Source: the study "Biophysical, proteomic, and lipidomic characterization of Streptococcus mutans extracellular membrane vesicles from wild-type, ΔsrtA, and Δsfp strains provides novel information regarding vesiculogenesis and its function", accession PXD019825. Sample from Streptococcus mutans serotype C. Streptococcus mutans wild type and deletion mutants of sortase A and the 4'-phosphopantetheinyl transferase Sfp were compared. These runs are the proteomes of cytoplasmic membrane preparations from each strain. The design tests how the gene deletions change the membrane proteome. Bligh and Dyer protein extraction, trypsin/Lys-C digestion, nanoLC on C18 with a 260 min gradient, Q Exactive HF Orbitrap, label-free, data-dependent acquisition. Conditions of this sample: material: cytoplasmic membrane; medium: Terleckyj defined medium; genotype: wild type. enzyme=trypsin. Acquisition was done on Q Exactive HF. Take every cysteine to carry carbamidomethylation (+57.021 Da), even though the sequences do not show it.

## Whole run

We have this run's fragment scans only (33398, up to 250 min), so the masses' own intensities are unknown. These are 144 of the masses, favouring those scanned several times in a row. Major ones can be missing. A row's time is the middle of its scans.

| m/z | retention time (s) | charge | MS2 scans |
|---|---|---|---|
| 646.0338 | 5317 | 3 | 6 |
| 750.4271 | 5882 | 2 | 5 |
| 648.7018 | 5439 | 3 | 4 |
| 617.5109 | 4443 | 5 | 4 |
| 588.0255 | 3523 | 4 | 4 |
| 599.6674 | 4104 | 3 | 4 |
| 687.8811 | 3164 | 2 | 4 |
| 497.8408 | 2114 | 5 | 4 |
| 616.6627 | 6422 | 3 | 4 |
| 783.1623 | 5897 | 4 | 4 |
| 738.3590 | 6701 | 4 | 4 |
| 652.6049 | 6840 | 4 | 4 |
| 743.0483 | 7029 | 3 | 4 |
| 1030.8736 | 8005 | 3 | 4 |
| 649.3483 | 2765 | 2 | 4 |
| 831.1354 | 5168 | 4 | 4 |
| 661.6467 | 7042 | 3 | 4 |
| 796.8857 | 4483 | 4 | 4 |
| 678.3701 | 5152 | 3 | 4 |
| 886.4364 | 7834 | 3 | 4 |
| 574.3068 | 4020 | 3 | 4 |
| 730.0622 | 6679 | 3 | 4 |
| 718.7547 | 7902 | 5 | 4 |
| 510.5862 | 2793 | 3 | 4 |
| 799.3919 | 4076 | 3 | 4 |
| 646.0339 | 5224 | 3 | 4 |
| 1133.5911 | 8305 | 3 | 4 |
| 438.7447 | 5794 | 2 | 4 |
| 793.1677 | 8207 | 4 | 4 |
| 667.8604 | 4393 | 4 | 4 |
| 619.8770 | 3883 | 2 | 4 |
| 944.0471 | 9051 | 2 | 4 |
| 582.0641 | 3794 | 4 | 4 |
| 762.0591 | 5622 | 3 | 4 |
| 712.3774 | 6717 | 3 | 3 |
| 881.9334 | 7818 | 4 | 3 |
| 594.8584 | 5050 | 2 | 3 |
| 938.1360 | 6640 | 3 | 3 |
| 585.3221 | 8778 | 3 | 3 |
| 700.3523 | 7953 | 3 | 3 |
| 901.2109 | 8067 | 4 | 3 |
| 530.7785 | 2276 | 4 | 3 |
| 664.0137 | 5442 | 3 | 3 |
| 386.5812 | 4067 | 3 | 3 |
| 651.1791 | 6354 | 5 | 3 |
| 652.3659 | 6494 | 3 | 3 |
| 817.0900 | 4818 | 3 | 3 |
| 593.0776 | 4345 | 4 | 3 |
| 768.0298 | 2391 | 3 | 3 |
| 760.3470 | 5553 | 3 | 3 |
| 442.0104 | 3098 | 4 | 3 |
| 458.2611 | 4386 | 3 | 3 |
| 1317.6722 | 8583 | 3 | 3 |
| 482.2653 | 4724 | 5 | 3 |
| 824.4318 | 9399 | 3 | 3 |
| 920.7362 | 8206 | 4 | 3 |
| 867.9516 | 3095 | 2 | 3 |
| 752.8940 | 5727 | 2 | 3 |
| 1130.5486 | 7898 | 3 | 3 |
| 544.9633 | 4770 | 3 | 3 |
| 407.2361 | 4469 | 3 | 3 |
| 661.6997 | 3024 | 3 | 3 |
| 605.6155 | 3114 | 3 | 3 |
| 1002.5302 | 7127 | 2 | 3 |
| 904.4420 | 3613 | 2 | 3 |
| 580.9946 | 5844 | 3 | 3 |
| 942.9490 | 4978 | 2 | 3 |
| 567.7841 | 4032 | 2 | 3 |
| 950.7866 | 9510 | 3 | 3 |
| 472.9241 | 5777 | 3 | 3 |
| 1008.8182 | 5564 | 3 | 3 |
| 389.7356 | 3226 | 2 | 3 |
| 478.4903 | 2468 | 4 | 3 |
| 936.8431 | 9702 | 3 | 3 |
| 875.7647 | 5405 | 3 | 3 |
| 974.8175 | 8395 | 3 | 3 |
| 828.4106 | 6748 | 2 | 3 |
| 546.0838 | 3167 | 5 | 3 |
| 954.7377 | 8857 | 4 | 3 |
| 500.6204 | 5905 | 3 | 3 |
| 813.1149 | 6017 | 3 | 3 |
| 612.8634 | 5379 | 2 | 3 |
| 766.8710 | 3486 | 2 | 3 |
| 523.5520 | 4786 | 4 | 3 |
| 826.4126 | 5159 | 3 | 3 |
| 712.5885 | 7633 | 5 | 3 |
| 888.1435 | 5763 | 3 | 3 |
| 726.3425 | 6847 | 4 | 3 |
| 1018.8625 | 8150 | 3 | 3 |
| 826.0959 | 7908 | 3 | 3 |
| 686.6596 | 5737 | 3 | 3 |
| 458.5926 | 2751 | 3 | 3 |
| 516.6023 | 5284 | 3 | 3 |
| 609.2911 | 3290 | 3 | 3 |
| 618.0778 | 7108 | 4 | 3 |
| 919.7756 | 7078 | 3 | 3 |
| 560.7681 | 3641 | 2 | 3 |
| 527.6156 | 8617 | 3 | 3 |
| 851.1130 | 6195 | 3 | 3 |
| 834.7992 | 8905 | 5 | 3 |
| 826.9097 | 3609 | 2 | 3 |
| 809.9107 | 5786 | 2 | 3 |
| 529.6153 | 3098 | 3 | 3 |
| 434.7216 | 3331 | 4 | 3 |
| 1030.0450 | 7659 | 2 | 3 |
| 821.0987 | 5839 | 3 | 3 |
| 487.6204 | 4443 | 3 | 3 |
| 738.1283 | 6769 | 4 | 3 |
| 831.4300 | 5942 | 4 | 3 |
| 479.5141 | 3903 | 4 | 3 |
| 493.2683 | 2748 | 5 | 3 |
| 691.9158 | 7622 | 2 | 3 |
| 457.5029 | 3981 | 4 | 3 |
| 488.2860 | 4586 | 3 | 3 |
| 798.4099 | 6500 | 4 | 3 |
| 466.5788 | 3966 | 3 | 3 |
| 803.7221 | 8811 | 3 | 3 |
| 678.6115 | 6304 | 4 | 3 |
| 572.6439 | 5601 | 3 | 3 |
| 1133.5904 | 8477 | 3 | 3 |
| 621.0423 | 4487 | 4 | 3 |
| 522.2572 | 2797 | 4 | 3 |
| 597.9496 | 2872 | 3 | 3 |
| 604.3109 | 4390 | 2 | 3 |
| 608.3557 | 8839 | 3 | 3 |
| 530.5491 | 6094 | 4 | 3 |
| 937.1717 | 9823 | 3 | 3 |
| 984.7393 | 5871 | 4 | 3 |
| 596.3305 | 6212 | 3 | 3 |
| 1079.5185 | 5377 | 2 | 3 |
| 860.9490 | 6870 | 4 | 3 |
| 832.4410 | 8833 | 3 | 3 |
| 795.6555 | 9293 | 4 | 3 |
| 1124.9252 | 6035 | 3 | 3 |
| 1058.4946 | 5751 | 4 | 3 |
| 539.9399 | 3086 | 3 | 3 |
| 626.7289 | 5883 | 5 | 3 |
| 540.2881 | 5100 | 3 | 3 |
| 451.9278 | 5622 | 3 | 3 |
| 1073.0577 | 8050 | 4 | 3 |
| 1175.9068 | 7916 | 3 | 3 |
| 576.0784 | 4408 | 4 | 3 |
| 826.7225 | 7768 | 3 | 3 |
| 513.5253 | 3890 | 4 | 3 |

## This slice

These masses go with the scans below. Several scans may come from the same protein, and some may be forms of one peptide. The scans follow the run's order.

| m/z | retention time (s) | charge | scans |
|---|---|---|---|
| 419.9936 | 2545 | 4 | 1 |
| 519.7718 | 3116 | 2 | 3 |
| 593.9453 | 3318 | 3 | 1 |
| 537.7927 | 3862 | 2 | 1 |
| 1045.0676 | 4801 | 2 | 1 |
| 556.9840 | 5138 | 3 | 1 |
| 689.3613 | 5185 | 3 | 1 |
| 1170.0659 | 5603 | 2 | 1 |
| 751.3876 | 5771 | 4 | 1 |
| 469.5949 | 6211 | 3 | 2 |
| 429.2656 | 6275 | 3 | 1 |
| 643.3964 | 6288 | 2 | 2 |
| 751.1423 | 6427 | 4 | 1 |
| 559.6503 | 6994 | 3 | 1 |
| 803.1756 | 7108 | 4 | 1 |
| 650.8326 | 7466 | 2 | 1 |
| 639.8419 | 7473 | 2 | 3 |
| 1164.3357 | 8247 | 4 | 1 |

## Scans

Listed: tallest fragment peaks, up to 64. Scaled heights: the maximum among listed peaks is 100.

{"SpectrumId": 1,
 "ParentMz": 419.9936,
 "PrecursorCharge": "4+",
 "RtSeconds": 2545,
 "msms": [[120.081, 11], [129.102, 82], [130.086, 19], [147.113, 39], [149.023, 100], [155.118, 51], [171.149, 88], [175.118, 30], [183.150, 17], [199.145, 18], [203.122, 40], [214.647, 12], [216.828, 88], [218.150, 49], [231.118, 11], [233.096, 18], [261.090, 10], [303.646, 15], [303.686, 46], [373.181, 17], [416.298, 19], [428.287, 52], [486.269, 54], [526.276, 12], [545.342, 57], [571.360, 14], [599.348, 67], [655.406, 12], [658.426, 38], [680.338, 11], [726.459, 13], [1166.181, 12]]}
Fragment ions: 171.149 -> a2, 129.102 -> y1-H2O, 428.287 -> y4, 218.150 -> y2, 147.113 -> y1, 130.086 -> y1-NH3, 199.145 -> b2, 726.459 -> y7, 655.406 -> y6, 214.647 -> y4²⁺
Candidate sequences:
1. VVMELKNHALNPIAK, probability 0.90

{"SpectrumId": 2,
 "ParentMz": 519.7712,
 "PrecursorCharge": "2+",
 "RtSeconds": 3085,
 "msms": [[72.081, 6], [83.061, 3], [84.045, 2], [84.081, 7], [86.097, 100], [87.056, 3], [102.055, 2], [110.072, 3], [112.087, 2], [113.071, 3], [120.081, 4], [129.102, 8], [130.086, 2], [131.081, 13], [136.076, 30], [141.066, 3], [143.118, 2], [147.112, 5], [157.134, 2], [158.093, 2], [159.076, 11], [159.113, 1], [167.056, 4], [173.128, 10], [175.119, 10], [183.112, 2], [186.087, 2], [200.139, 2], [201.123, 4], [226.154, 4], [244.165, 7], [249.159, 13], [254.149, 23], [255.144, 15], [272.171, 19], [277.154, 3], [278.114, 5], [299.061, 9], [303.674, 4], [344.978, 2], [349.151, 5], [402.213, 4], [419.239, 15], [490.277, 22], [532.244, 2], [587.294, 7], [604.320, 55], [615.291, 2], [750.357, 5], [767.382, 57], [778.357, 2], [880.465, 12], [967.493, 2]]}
Fragment ions: 86.097 -> imm. L/I, 604.320 -> y5, 136.076 -> imm. Y, 254.149 -> b3-H2O, 490.277 -> y4, 272.171 -> y2, 255.144 -> y2-NH3, 419.239 -> y3, 249.159 -> internal LY-CO, 131.081 -> a2, 880.465 -> y7, 159.076 -> b2, 175.119 -> y1, 173.128 -> internal SL-CO, 244.165 -> a3, 587.294 -> y5-NH3, 278.114 -> internal YN, 349.151 -> internal YNA, 402.213 -> y3-NH3, 201.123 -> internal SL, 120.081 -> imm. F, 87.056 -> imm. N, 277.154 -> internal LY, 141.066 -> b2-H2O, 186.087 -> internal NA, 158.093 -> y1-NH3, 532.244 -> b5-NH3, 183.112 -> internal SL-H2O, 967.493 -> y8, 112.087 -> imm. R-NH3
Candidate sequences:
1. ASLYNAFPR, probability 0.99

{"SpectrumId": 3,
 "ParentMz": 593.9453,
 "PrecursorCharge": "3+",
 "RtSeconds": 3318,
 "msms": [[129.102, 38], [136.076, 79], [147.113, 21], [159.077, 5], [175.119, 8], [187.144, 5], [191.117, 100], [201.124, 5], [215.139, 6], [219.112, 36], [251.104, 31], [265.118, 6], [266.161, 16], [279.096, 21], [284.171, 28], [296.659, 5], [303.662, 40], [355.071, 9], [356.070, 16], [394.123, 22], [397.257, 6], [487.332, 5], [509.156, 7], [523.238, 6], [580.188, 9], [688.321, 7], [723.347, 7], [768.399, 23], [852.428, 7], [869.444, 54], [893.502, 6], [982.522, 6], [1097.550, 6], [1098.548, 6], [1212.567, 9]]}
Fragment ions: 191.117 -> a2, 136.076 -> imm. Y, 869.444 -> y7, 129.102 -> y1-H2O, 219.112 -> b2, 251.104 -> internal DY-CO, 284.171 -> y2, 768.399 -> y6, 394.123 -> internal DYD, 279.096 -> internal DY, 147.113 -> y1, 266.161 -> y2-H2O, 1212.567 -> y10, 688.321 -> y11²⁺, 852.428 -> y7-NH3, 397.257 -> y3, 1098.548 -> y9 isotope, 982.522 -> y8, 1097.550 -> y9, 215.139 -> internal IT, 187.144 -> internal IT-CO
Candidate sequences:
1. AFADYDDITNEQIHK, probability 0.99

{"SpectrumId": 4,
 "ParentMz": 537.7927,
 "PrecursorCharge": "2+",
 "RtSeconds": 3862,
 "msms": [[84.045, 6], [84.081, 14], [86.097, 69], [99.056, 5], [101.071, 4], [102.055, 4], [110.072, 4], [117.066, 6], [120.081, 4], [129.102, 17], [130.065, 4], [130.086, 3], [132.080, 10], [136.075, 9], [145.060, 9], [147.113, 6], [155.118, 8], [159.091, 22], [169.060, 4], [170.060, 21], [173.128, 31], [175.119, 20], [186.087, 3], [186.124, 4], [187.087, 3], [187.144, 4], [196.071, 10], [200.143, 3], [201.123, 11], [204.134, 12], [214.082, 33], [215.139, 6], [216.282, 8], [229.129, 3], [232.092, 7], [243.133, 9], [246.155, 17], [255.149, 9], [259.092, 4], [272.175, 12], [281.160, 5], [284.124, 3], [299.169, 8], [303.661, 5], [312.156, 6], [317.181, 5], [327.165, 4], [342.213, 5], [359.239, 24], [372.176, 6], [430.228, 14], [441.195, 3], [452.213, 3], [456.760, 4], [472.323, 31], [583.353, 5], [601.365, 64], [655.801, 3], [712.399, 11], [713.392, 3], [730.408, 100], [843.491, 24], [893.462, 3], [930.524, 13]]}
Fragment ions: 730.408 -> y6, 86.097 -> imm. L/I, 601.365 -> y5, 214.082 -> b3-H2O, 472.323 -> y4, 173.128 -> internal SL-CO, 843.491 -> y7, 359.239 -> y3, 175.119 -> y1, 246.155 -> y2, 930.524 -> y8, 201.123 -> internal SL, 712.399 -> y6-H2O, 243.133 -> internal LE, 145.060 -> b2, 232.092 -> b3, 84.045 -> imm. E-H2O, 215.139 -> internal LE-CO, 372.176 -> internal LEE, 117.066 -> a2, 583.353 -> y5-H2O, 342.213 -> y3-NH3, 327.165 -> b4-H2O, 102.055 -> imm. E, 259.092 -> internal EE, 456.760 -> y8-H2O²⁺, 229.129 -> y2-NH3
Candidate sequences:
1. GSSLEEILAR, probability 0.99

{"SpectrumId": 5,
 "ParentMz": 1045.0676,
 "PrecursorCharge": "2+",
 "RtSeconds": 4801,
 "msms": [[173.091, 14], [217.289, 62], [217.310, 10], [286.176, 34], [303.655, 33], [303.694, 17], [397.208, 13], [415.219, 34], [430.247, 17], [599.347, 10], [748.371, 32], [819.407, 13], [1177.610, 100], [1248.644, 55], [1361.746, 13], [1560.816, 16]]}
Fragment ions: nothing assigned
Candidate sequences: unassigned

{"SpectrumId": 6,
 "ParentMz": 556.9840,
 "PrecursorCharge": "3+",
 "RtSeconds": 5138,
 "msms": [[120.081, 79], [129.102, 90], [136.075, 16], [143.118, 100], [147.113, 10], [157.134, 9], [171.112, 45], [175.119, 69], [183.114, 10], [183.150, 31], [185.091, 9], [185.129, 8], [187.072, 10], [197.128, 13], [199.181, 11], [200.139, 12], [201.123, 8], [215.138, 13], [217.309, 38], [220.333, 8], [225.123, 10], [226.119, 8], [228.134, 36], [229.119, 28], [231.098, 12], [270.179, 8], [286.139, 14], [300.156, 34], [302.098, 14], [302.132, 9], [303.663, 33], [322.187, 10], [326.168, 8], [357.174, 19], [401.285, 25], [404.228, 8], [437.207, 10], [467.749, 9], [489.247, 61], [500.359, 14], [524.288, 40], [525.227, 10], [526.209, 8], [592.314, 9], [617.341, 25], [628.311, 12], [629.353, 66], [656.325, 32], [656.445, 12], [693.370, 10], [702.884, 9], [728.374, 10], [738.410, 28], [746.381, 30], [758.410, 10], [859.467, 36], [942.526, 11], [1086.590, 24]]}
Fragment ions: 143.118 -> a2, 129.102 -> y1-H2O, 489.247 -> y4, 171.112 -> b2, 859.467 -> y7, 300.156 -> internal IDA, 746.381 -> y6, 617.341 -> y5, 1086.590 -> y9, 286.139 -> internal GID, 728.374 -> y6-H2O, 693.370 -> y12²⁺, 147.113 -> y1
Candidate sequences:
1. LGIDAINLLEKPMNK, probability 0.99
Another precursor seems to contribute: QLDEGIAGDNVGVLLR (3+, m/z 556.97): 175.119 -> y1, 357.174 -> b3, 401.285 -> y3, 656.325 -> b6, 656.445 -> y6, 942.526 -> y9

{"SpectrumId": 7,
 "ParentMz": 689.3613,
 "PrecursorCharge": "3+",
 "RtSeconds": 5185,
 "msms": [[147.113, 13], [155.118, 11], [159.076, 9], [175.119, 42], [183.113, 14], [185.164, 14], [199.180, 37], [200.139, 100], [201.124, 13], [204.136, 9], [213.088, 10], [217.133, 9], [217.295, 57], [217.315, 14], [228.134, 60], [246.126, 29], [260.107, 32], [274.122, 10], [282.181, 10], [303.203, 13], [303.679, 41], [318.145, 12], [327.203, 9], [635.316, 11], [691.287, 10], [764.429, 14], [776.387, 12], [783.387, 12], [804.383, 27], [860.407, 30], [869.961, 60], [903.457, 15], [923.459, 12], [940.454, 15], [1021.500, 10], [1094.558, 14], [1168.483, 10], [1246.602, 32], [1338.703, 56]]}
Fragment ions: 200.139 -> a2, 228.134 -> b2, 1338.703 -> y12, 764.429 -> y7, 303.203 -> y3, 147.113 -> y1, 923.459 -> b16-NH3²⁺, 327.203 -> b3, 204.136 -> y2
Candidate sequences:
1. NIVCLQPFGCLPNHIVGK, probability 0.90

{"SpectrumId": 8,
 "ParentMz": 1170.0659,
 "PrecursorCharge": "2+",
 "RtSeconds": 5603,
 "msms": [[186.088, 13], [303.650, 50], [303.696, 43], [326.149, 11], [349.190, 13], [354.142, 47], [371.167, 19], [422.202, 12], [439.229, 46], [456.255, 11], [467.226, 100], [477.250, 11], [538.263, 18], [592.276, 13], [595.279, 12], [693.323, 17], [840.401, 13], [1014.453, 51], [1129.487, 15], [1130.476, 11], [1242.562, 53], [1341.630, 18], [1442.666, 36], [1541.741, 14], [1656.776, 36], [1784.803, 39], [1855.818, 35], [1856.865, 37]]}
Fragment ions: 467.226 -> b5-NH3, 1242.562 -> y11, 1014.453 -> y9, 354.142 -> b4-NH3, 1656.776 -> y15, 1442.666 -> y13, 371.167 -> b4, 1341.630 -> y12, 538.263 -> b6-NH3, 693.323 -> y6, 1129.487 -> y10, 1541.741 -> y14, 186.088 -> b2, 349.190 -> y3, 592.276 -> y5, 840.401 -> y7, 595.279 -> b7-NH3, 477.250 -> y4
Candidate sequences:
1. QGANIAGADVTVLDSSFTDQAMK, probability 0.99

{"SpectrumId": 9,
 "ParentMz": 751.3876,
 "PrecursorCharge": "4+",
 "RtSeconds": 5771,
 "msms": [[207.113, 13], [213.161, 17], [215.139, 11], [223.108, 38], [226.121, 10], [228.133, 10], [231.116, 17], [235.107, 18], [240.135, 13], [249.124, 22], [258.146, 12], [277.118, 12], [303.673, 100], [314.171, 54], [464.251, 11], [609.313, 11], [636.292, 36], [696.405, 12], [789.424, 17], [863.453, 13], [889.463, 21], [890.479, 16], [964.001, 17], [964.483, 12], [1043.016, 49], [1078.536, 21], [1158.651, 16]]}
Fragment ions: 314.171 -> b3, 1043.016 -> y19²⁺, 1078.536 -> y20²⁺, 789.424 -> y14²⁺, 964.001 -> y17²⁺, 258.146 -> y2-H2O, 696.405 -> y12²⁺, 609.313 -> y5
Candidate sequences:
1. IAEIGISYAGTSDFAN[+0.9840]GLKDKLQAYVEK, probability 0.80

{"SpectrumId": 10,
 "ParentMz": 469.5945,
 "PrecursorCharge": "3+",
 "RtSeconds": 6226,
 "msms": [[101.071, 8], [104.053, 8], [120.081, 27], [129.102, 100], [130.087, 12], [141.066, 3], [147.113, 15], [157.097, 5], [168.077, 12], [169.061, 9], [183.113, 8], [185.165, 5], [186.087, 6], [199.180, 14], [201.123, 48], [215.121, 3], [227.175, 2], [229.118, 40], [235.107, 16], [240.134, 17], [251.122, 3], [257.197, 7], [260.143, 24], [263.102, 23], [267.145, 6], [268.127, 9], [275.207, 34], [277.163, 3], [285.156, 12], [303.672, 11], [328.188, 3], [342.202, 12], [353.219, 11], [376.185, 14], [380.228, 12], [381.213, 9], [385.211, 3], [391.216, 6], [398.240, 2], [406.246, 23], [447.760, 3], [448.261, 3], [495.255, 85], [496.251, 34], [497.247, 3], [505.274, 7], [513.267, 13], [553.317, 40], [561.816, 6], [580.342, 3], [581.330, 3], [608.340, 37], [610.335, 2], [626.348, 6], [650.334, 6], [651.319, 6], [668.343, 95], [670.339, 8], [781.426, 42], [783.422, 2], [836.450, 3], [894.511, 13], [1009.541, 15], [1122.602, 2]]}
Fragment ions: 129.102 -> y1-H2O, 668.343 -> y5, 495.255 -> b5-H2O, 201.123 -> internal LD-CO, 781.426 -> y6, 229.118 -> internal LD, 553.317 -> y4, 608.340 -> b6-H2O, 275.207 -> y2, 120.081 -> imm. F, 260.143 -> internal MK, 263.102 -> internal DF, 406.246 -> y3, 235.107 -> internal DF-CO, 147.113 -> y1, 1009.541 -> y8, 199.180 -> internal LI-CO, 376.185 -> internal IDF, 894.511 -> y7, 513.267 -> b5, 342.202 -> internal LDL, 380.228 -> b4-H2O, 168.077 -> b2-H2O, 130.087 -> y1-NH3, 285.156 -> b3, 381.213 -> b4-NH3, 169.061 -> b2-NH3, 268.127 -> b3-NH3, 101.071 -> a1, 104.053 -> imm. M, 505.274 -> y8²⁺, 257.197 -> y2-H2O, 626.348 -> b6, 267.145 -> b3-H2O, 561.816 -> y9²⁺, 186.087 -> b2, 391.216 -> y6²⁺, 651.319 -> y5-NH3, 650.334 -> y5-H2O, 157.097 -> internal GV, 836.450 -> b8-H2O, 328.188 -> internal VLD, 448.261 -> y7²⁺ isotope, 277.163 -> y4²⁺, 447.760 -> y7²⁺, 227.175 -> internal LI, 398.240 -> b4
Candidate sequences:
1. QGVLDLIDFMKK, probability 0.99

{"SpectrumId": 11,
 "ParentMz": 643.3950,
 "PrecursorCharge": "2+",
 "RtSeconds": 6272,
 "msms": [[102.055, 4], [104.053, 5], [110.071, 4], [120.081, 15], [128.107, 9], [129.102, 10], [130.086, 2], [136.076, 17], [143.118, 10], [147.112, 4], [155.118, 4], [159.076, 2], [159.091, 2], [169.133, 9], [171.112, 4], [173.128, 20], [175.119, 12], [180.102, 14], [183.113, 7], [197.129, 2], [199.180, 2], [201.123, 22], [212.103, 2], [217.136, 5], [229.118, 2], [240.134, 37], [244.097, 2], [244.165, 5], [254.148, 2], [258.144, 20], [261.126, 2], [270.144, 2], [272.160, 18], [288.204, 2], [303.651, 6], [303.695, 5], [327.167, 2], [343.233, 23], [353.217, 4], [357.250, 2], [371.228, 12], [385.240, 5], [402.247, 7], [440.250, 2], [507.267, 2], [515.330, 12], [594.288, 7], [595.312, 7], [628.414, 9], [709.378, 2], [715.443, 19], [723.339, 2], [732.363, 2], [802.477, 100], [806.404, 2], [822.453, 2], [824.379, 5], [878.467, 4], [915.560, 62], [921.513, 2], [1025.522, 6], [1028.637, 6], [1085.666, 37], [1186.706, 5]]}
Fragment ions: 802.477 -> y7, 915.560 -> y8, 240.134 -> b3-H2O, 1085.666 -> y10, 343.233 -> a4, 201.123 -> b2, 173.128 -> a2, 258.144 -> b3, 715.443 -> y6, 272.160 -> internal TGL, 515.330 -> y4, 175.119 -> y1, 371.228 -> b4, 143.118 -> internal GL-CO, 628.414 -> y5, 183.113 -> b2-H2O, 402.247 -> y3, 1028.637 -> y9, 1186.706 -> y11, 171.112 -> internal GL, 353.217 -> b4-H2O, 159.076 -> internal TG, 288.204 -> y2, 254.148 -> internal TGL-H2O
Candidate sequences:
1. VTGLISSLLNIR, probability 0.99

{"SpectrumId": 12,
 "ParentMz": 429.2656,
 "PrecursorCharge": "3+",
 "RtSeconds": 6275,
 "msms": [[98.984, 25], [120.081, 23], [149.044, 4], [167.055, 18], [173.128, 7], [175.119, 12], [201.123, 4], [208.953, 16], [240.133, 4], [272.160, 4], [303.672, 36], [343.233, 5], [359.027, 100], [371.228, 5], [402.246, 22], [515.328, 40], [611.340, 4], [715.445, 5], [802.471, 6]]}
The same neutral mass as scan 11, at another charge and at about the same time. Recurring here: that scan's b2, b4, y1, y3, y4, y6 and y7.
Fragment ions: 515.328 -> y4, 402.246 -> y3, 175.119 -> y1, 173.128 -> a2, 802.471 -> y7, 343.233 -> a4, 715.445 -> y6, 371.228 -> b4, 240.133 -> b3-H2O, 201.123 -> b2, 272.160 -> internal TGL
Candidate sequences:
1. VTGLISSLLNIR, probability 0.99

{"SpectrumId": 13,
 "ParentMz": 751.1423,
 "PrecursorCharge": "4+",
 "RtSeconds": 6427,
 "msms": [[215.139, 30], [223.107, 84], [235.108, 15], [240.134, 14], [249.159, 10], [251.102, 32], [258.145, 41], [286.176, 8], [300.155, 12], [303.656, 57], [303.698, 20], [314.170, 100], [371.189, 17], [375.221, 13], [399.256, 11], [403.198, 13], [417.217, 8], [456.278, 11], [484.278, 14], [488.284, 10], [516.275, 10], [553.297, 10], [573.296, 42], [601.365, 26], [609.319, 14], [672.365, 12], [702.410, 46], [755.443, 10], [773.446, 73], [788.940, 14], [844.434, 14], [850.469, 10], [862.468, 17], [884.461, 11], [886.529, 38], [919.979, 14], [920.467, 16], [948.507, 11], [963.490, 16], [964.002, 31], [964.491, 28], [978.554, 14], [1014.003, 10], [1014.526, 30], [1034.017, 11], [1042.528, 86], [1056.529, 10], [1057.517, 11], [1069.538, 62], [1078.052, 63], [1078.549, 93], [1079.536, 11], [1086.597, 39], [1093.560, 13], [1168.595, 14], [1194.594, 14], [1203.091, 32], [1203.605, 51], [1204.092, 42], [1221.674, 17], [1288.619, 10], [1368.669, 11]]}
Fragment ions: 314.170 -> b3, 1078.549 -> y20²⁺ isotope, 1042.528 -> y19²⁺, 1078.052 -> y20²⁺, 1069.538 -> y20-NH3²⁺, 258.145 -> y2-H2O, 1203.091 -> y22²⁺, 371.189 -> internal AEIG, 862.468 -> y15²⁺, 1221.674 -> y10, 963.490 -> y17²⁺, 484.278 -> b5, 978.554 -> y8, 609.319 -> y5, 788.940 -> y14²⁺, 1194.594 -> y22-NH3²⁺, 919.979 -> y16²⁺, 375.221 -> y3, 300.155 -> internal EIG, 1034.017 -> y19-NH3²⁺, 456.278 -> a5, 850.469 -> y7, 1014.003 -> y18²⁺, 417.217 -> y7-NH3²⁺, 286.176 -> a3
Candidate sequences:
1. IAEIGISYAGTSDFANGLKDKLQAYVEK, probability 0.99
Another precursor seems to contribute: SFTGHLLGAAGGVEAIATIEAIR (3+, m/z 752.08): 235.108 -> b2, 601.365 -> y5, 702.410 -> y6, 773.446 -> y7, 884.461 -> b9, 886.529 -> y8, 1168.595 -> b13

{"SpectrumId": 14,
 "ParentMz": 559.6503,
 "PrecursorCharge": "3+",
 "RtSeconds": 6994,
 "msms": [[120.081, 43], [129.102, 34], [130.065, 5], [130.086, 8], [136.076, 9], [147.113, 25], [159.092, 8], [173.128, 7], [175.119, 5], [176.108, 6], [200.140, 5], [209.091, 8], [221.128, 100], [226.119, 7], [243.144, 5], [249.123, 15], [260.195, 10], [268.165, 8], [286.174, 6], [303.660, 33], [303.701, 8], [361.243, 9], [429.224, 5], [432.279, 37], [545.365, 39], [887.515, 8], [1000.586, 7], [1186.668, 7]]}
Fragment ions: 221.128 -> a2, 120.081 -> imm. F, 545.365 -> y5, 432.279 -> y4, 129.102 -> y1-H2O, 147.113 -> y1, 249.123 -> b2, 260.195 -> y2, 361.243 -> y3, 268.165 -> internal IAT-H2O, 887.515 -> y8, 130.086 -> y1-NH3, 159.092 -> imm. W, 1000.586 -> y9, 1186.668 -> y10, 286.174 -> internal IAT, 243.144 -> internal NK, 429.224 -> internal NKW
Candidate sequences:
1. TFNKWLDNLIATIK, probability 0.99

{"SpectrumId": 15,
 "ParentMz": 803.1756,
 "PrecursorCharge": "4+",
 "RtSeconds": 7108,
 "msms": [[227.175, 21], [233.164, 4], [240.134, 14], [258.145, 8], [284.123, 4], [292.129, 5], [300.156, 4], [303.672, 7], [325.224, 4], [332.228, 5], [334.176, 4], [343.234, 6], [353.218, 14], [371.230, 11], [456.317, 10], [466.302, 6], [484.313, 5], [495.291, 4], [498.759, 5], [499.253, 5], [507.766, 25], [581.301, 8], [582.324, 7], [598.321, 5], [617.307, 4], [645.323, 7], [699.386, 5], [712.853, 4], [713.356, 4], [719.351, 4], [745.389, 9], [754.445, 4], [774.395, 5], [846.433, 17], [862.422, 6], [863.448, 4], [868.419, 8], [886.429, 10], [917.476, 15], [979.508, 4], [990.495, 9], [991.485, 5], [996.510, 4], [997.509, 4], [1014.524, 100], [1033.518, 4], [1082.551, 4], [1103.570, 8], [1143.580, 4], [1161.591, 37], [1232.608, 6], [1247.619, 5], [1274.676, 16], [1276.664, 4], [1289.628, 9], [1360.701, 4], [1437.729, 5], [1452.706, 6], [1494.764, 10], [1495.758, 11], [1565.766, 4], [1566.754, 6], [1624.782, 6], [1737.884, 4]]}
Fragment ions: nothing assigned
Candidate sequences: unidentified

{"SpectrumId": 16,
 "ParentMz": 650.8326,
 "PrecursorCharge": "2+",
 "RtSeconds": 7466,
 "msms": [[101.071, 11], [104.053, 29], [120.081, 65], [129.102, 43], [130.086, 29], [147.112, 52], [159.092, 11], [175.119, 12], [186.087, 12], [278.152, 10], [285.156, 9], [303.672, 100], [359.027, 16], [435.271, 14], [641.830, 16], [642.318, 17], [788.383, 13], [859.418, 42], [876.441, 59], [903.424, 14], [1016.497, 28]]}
Relative to scan 10, the neutral mass is about 106.11 Da lighter. Recurring here: scan 10's b2, b3 and y1. Moved by the same mass: that scan's y8 to 903.424 (y7 here).
Fragment ions: 120.081 -> imm. F, 876.441 -> b8, 147.112 -> y1, 129.102 -> y1-H2O, 859.418 -> b8-NH3, 104.053 -> imm. M, 130.086 -> y1-NH3, 1016.497 -> y8, 642.318 -> precursor-NH3²⁺, 641.830 -> precursor-H2O²⁺, 903.424 -> y7, 186.087 -> b2, 101.071 -> a1, 278.152 -> y2, 285.156 -> b3
Candidate sequences:
1. QGVLDLIDFMK + a sodium ion in place of a proton (+21.982 Da) (site open), probability 0.90

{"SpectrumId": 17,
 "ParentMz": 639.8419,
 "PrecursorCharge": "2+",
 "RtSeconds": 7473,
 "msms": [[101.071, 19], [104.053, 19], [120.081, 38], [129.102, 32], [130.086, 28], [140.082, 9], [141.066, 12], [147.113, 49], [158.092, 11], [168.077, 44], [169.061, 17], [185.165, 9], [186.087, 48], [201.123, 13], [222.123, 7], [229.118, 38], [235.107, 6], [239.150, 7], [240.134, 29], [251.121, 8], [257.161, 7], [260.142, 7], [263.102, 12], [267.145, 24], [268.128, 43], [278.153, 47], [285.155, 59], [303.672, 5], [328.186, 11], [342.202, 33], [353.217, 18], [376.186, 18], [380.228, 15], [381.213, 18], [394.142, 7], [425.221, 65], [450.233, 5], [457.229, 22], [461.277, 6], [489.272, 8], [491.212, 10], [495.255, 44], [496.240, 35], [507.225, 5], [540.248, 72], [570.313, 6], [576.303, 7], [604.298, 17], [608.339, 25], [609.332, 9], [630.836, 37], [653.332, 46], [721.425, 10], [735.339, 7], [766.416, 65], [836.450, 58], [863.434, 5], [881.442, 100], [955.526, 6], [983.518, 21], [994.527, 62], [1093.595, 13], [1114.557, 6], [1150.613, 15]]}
Relative to scan 16, the neutral mass is about 21.98 Da lighter. Recurring here: scan 16's b2, b3, y1 and y2. Shifted by that mass: that scan's y7 to 881.442, y8 to 994.527.
Fragment ions: 881.442 -> y7, 540.248 -> y4, 425.221 -> y3, 766.416 -> y6, 994.527 -> y8, 285.155 -> b3, 836.450 -> b8-H2O, 147.113 -> y1, 186.087 -> b2, 278.153 -> y2, 653.332 -> y5, 168.077 -> b2-H2O, 495.255 -> b5-H2O, 268.128 -> b3-NH3, 229.118 -> internal LD, 120.081 -> imm. F, 630.836 -> precursor-H2O²⁺, 496.240 -> b5-NH3, 342.202 -> internal LDL, 129.102 -> y1-H2O, 130.086 -> y1-NH3, 608.339 -> b6-H2O, 267.145 -> b3-H2O, 457.229 -> internal DLID, 983.518 -> b9-H2O, 101.071 -> a1, 104.053 -> imm. M, 376.186 -> internal IDF, 381.213 -> b4-NH3, 169.061 -> b2-NH3, 380.228 -> b4-H2O, 1150.613 -> y10, 1093.595 -> y9, 201.123 -> internal LD-CO, 263.102 -> internal DF, 158.092 -> a2, 328.186 -> internal VLD, 721.425 -> b7-H2O, 489.272 -> internal LIDF, 257.161 -> a3, 394.142 -> internal DFM, 260.142 -> y2-H2O, 235.107 -> internal DF-CO, 1114.557 -> b10-H2O, 863.434 -> y7-H2O, 507.225 -> internal IDFM
Candidate sequences:
1. QGVLDLIDFMK, probability 0.99

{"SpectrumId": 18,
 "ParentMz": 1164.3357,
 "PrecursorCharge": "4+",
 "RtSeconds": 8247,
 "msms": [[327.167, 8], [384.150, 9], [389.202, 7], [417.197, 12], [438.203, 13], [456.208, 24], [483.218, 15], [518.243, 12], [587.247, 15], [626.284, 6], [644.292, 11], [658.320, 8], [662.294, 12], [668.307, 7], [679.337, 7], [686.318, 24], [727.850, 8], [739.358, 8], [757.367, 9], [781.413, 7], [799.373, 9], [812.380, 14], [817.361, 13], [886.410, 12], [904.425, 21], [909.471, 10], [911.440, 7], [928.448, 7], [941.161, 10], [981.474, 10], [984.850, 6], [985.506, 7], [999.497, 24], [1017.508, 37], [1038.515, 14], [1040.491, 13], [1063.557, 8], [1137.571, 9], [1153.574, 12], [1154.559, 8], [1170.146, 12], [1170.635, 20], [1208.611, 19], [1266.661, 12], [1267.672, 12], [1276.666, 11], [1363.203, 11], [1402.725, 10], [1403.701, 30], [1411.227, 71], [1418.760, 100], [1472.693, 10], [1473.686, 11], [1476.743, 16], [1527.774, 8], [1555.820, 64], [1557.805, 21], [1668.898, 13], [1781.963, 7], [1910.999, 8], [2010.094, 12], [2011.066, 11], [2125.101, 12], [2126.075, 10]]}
Fragment ions: nothing assigned
Candidate sequences: none found

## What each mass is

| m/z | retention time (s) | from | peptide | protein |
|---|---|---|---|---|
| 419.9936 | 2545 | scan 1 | VVMELKNHALNPIAK | DegV family protein (A0AAX1JZH6) |
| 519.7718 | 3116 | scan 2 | ASLYNAFPR | serC |
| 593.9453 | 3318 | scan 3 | AFADYDDITNEQIHK | 2-hydroxyacyl-CoA dehydratase (A0AAX1K055) |
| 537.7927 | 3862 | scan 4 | GSSLEEILAR | DegV family protein (A0AAX1JZH6) |
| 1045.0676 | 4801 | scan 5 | unknown | - |
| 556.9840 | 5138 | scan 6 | LGIDAINLLEKPMNK | 2-hydroxyacyl-CoA dehydratase (A0AAX1K055) |
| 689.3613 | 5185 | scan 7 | NIVCLQPFGCLPNHIVGK | 2-hydroxyacyl-CoA dehydratase (A0AAX1K055) |
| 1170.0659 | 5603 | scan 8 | QGANIAGADVTVLDSSFTDQAMK | DegV family protein (A0AAX1JZH6) |
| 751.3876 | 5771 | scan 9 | IAEIGISYAGTSDFAN[+0.9840]GLKDKLQAYVEK (uncertain) | DegV family protein (A0AAX1JZH6), if the peptide is right |
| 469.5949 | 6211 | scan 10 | QGVLDLIDFMKK | serC |
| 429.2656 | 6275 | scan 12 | VTGLISSLLNIR | DegV family protein (A0AAX1JZH6) |
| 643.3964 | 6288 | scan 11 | VTGLISSLLNIR | DegV family protein (A0AAX1JZH6) |
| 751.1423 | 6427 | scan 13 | IAEIGISYAGTSDFANGLKDKLQAYVEK | DegV family protein (A0AAX1JZH6) |
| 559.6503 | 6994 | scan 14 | TFNKWLDNLIATIK | DegV family protein (A0AAX1JZH6) |
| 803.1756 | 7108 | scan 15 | unknown | - |
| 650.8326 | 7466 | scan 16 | QGVLDLIDFMK and a sodium ion in place of a proton (+21.982 Da), position not fixed by the fragments | serC |
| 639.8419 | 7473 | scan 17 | QGVLDLIDFMK | serC |
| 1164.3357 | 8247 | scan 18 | unknown | - |

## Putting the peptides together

- Scans 1, 4, 8, 11, 12, 13 and 14: 6 peptides of DegV family protein (IGS65_005035, A0AAX1JZH6). These scans cover residues 103-125, 138-147, 176-202, 208-221 and 225-252 of its 279 residues. Scan 9 may belong here too.
- Scans 2, 10, 16 and 17: 3 peptides of Phosphoserine aminotransferase (serC, Q8DSV3). These scans cover residues 337-357 of its 363 residues.
- Scans 3, 6 and 7: 3 peptides of 2-hydroxyacyl-CoA dehydratase (IGS65_005695, A0AAX1K055). These scans cover residues 810-824, 1301-1315 and 1366-1383 of its 1433 residues.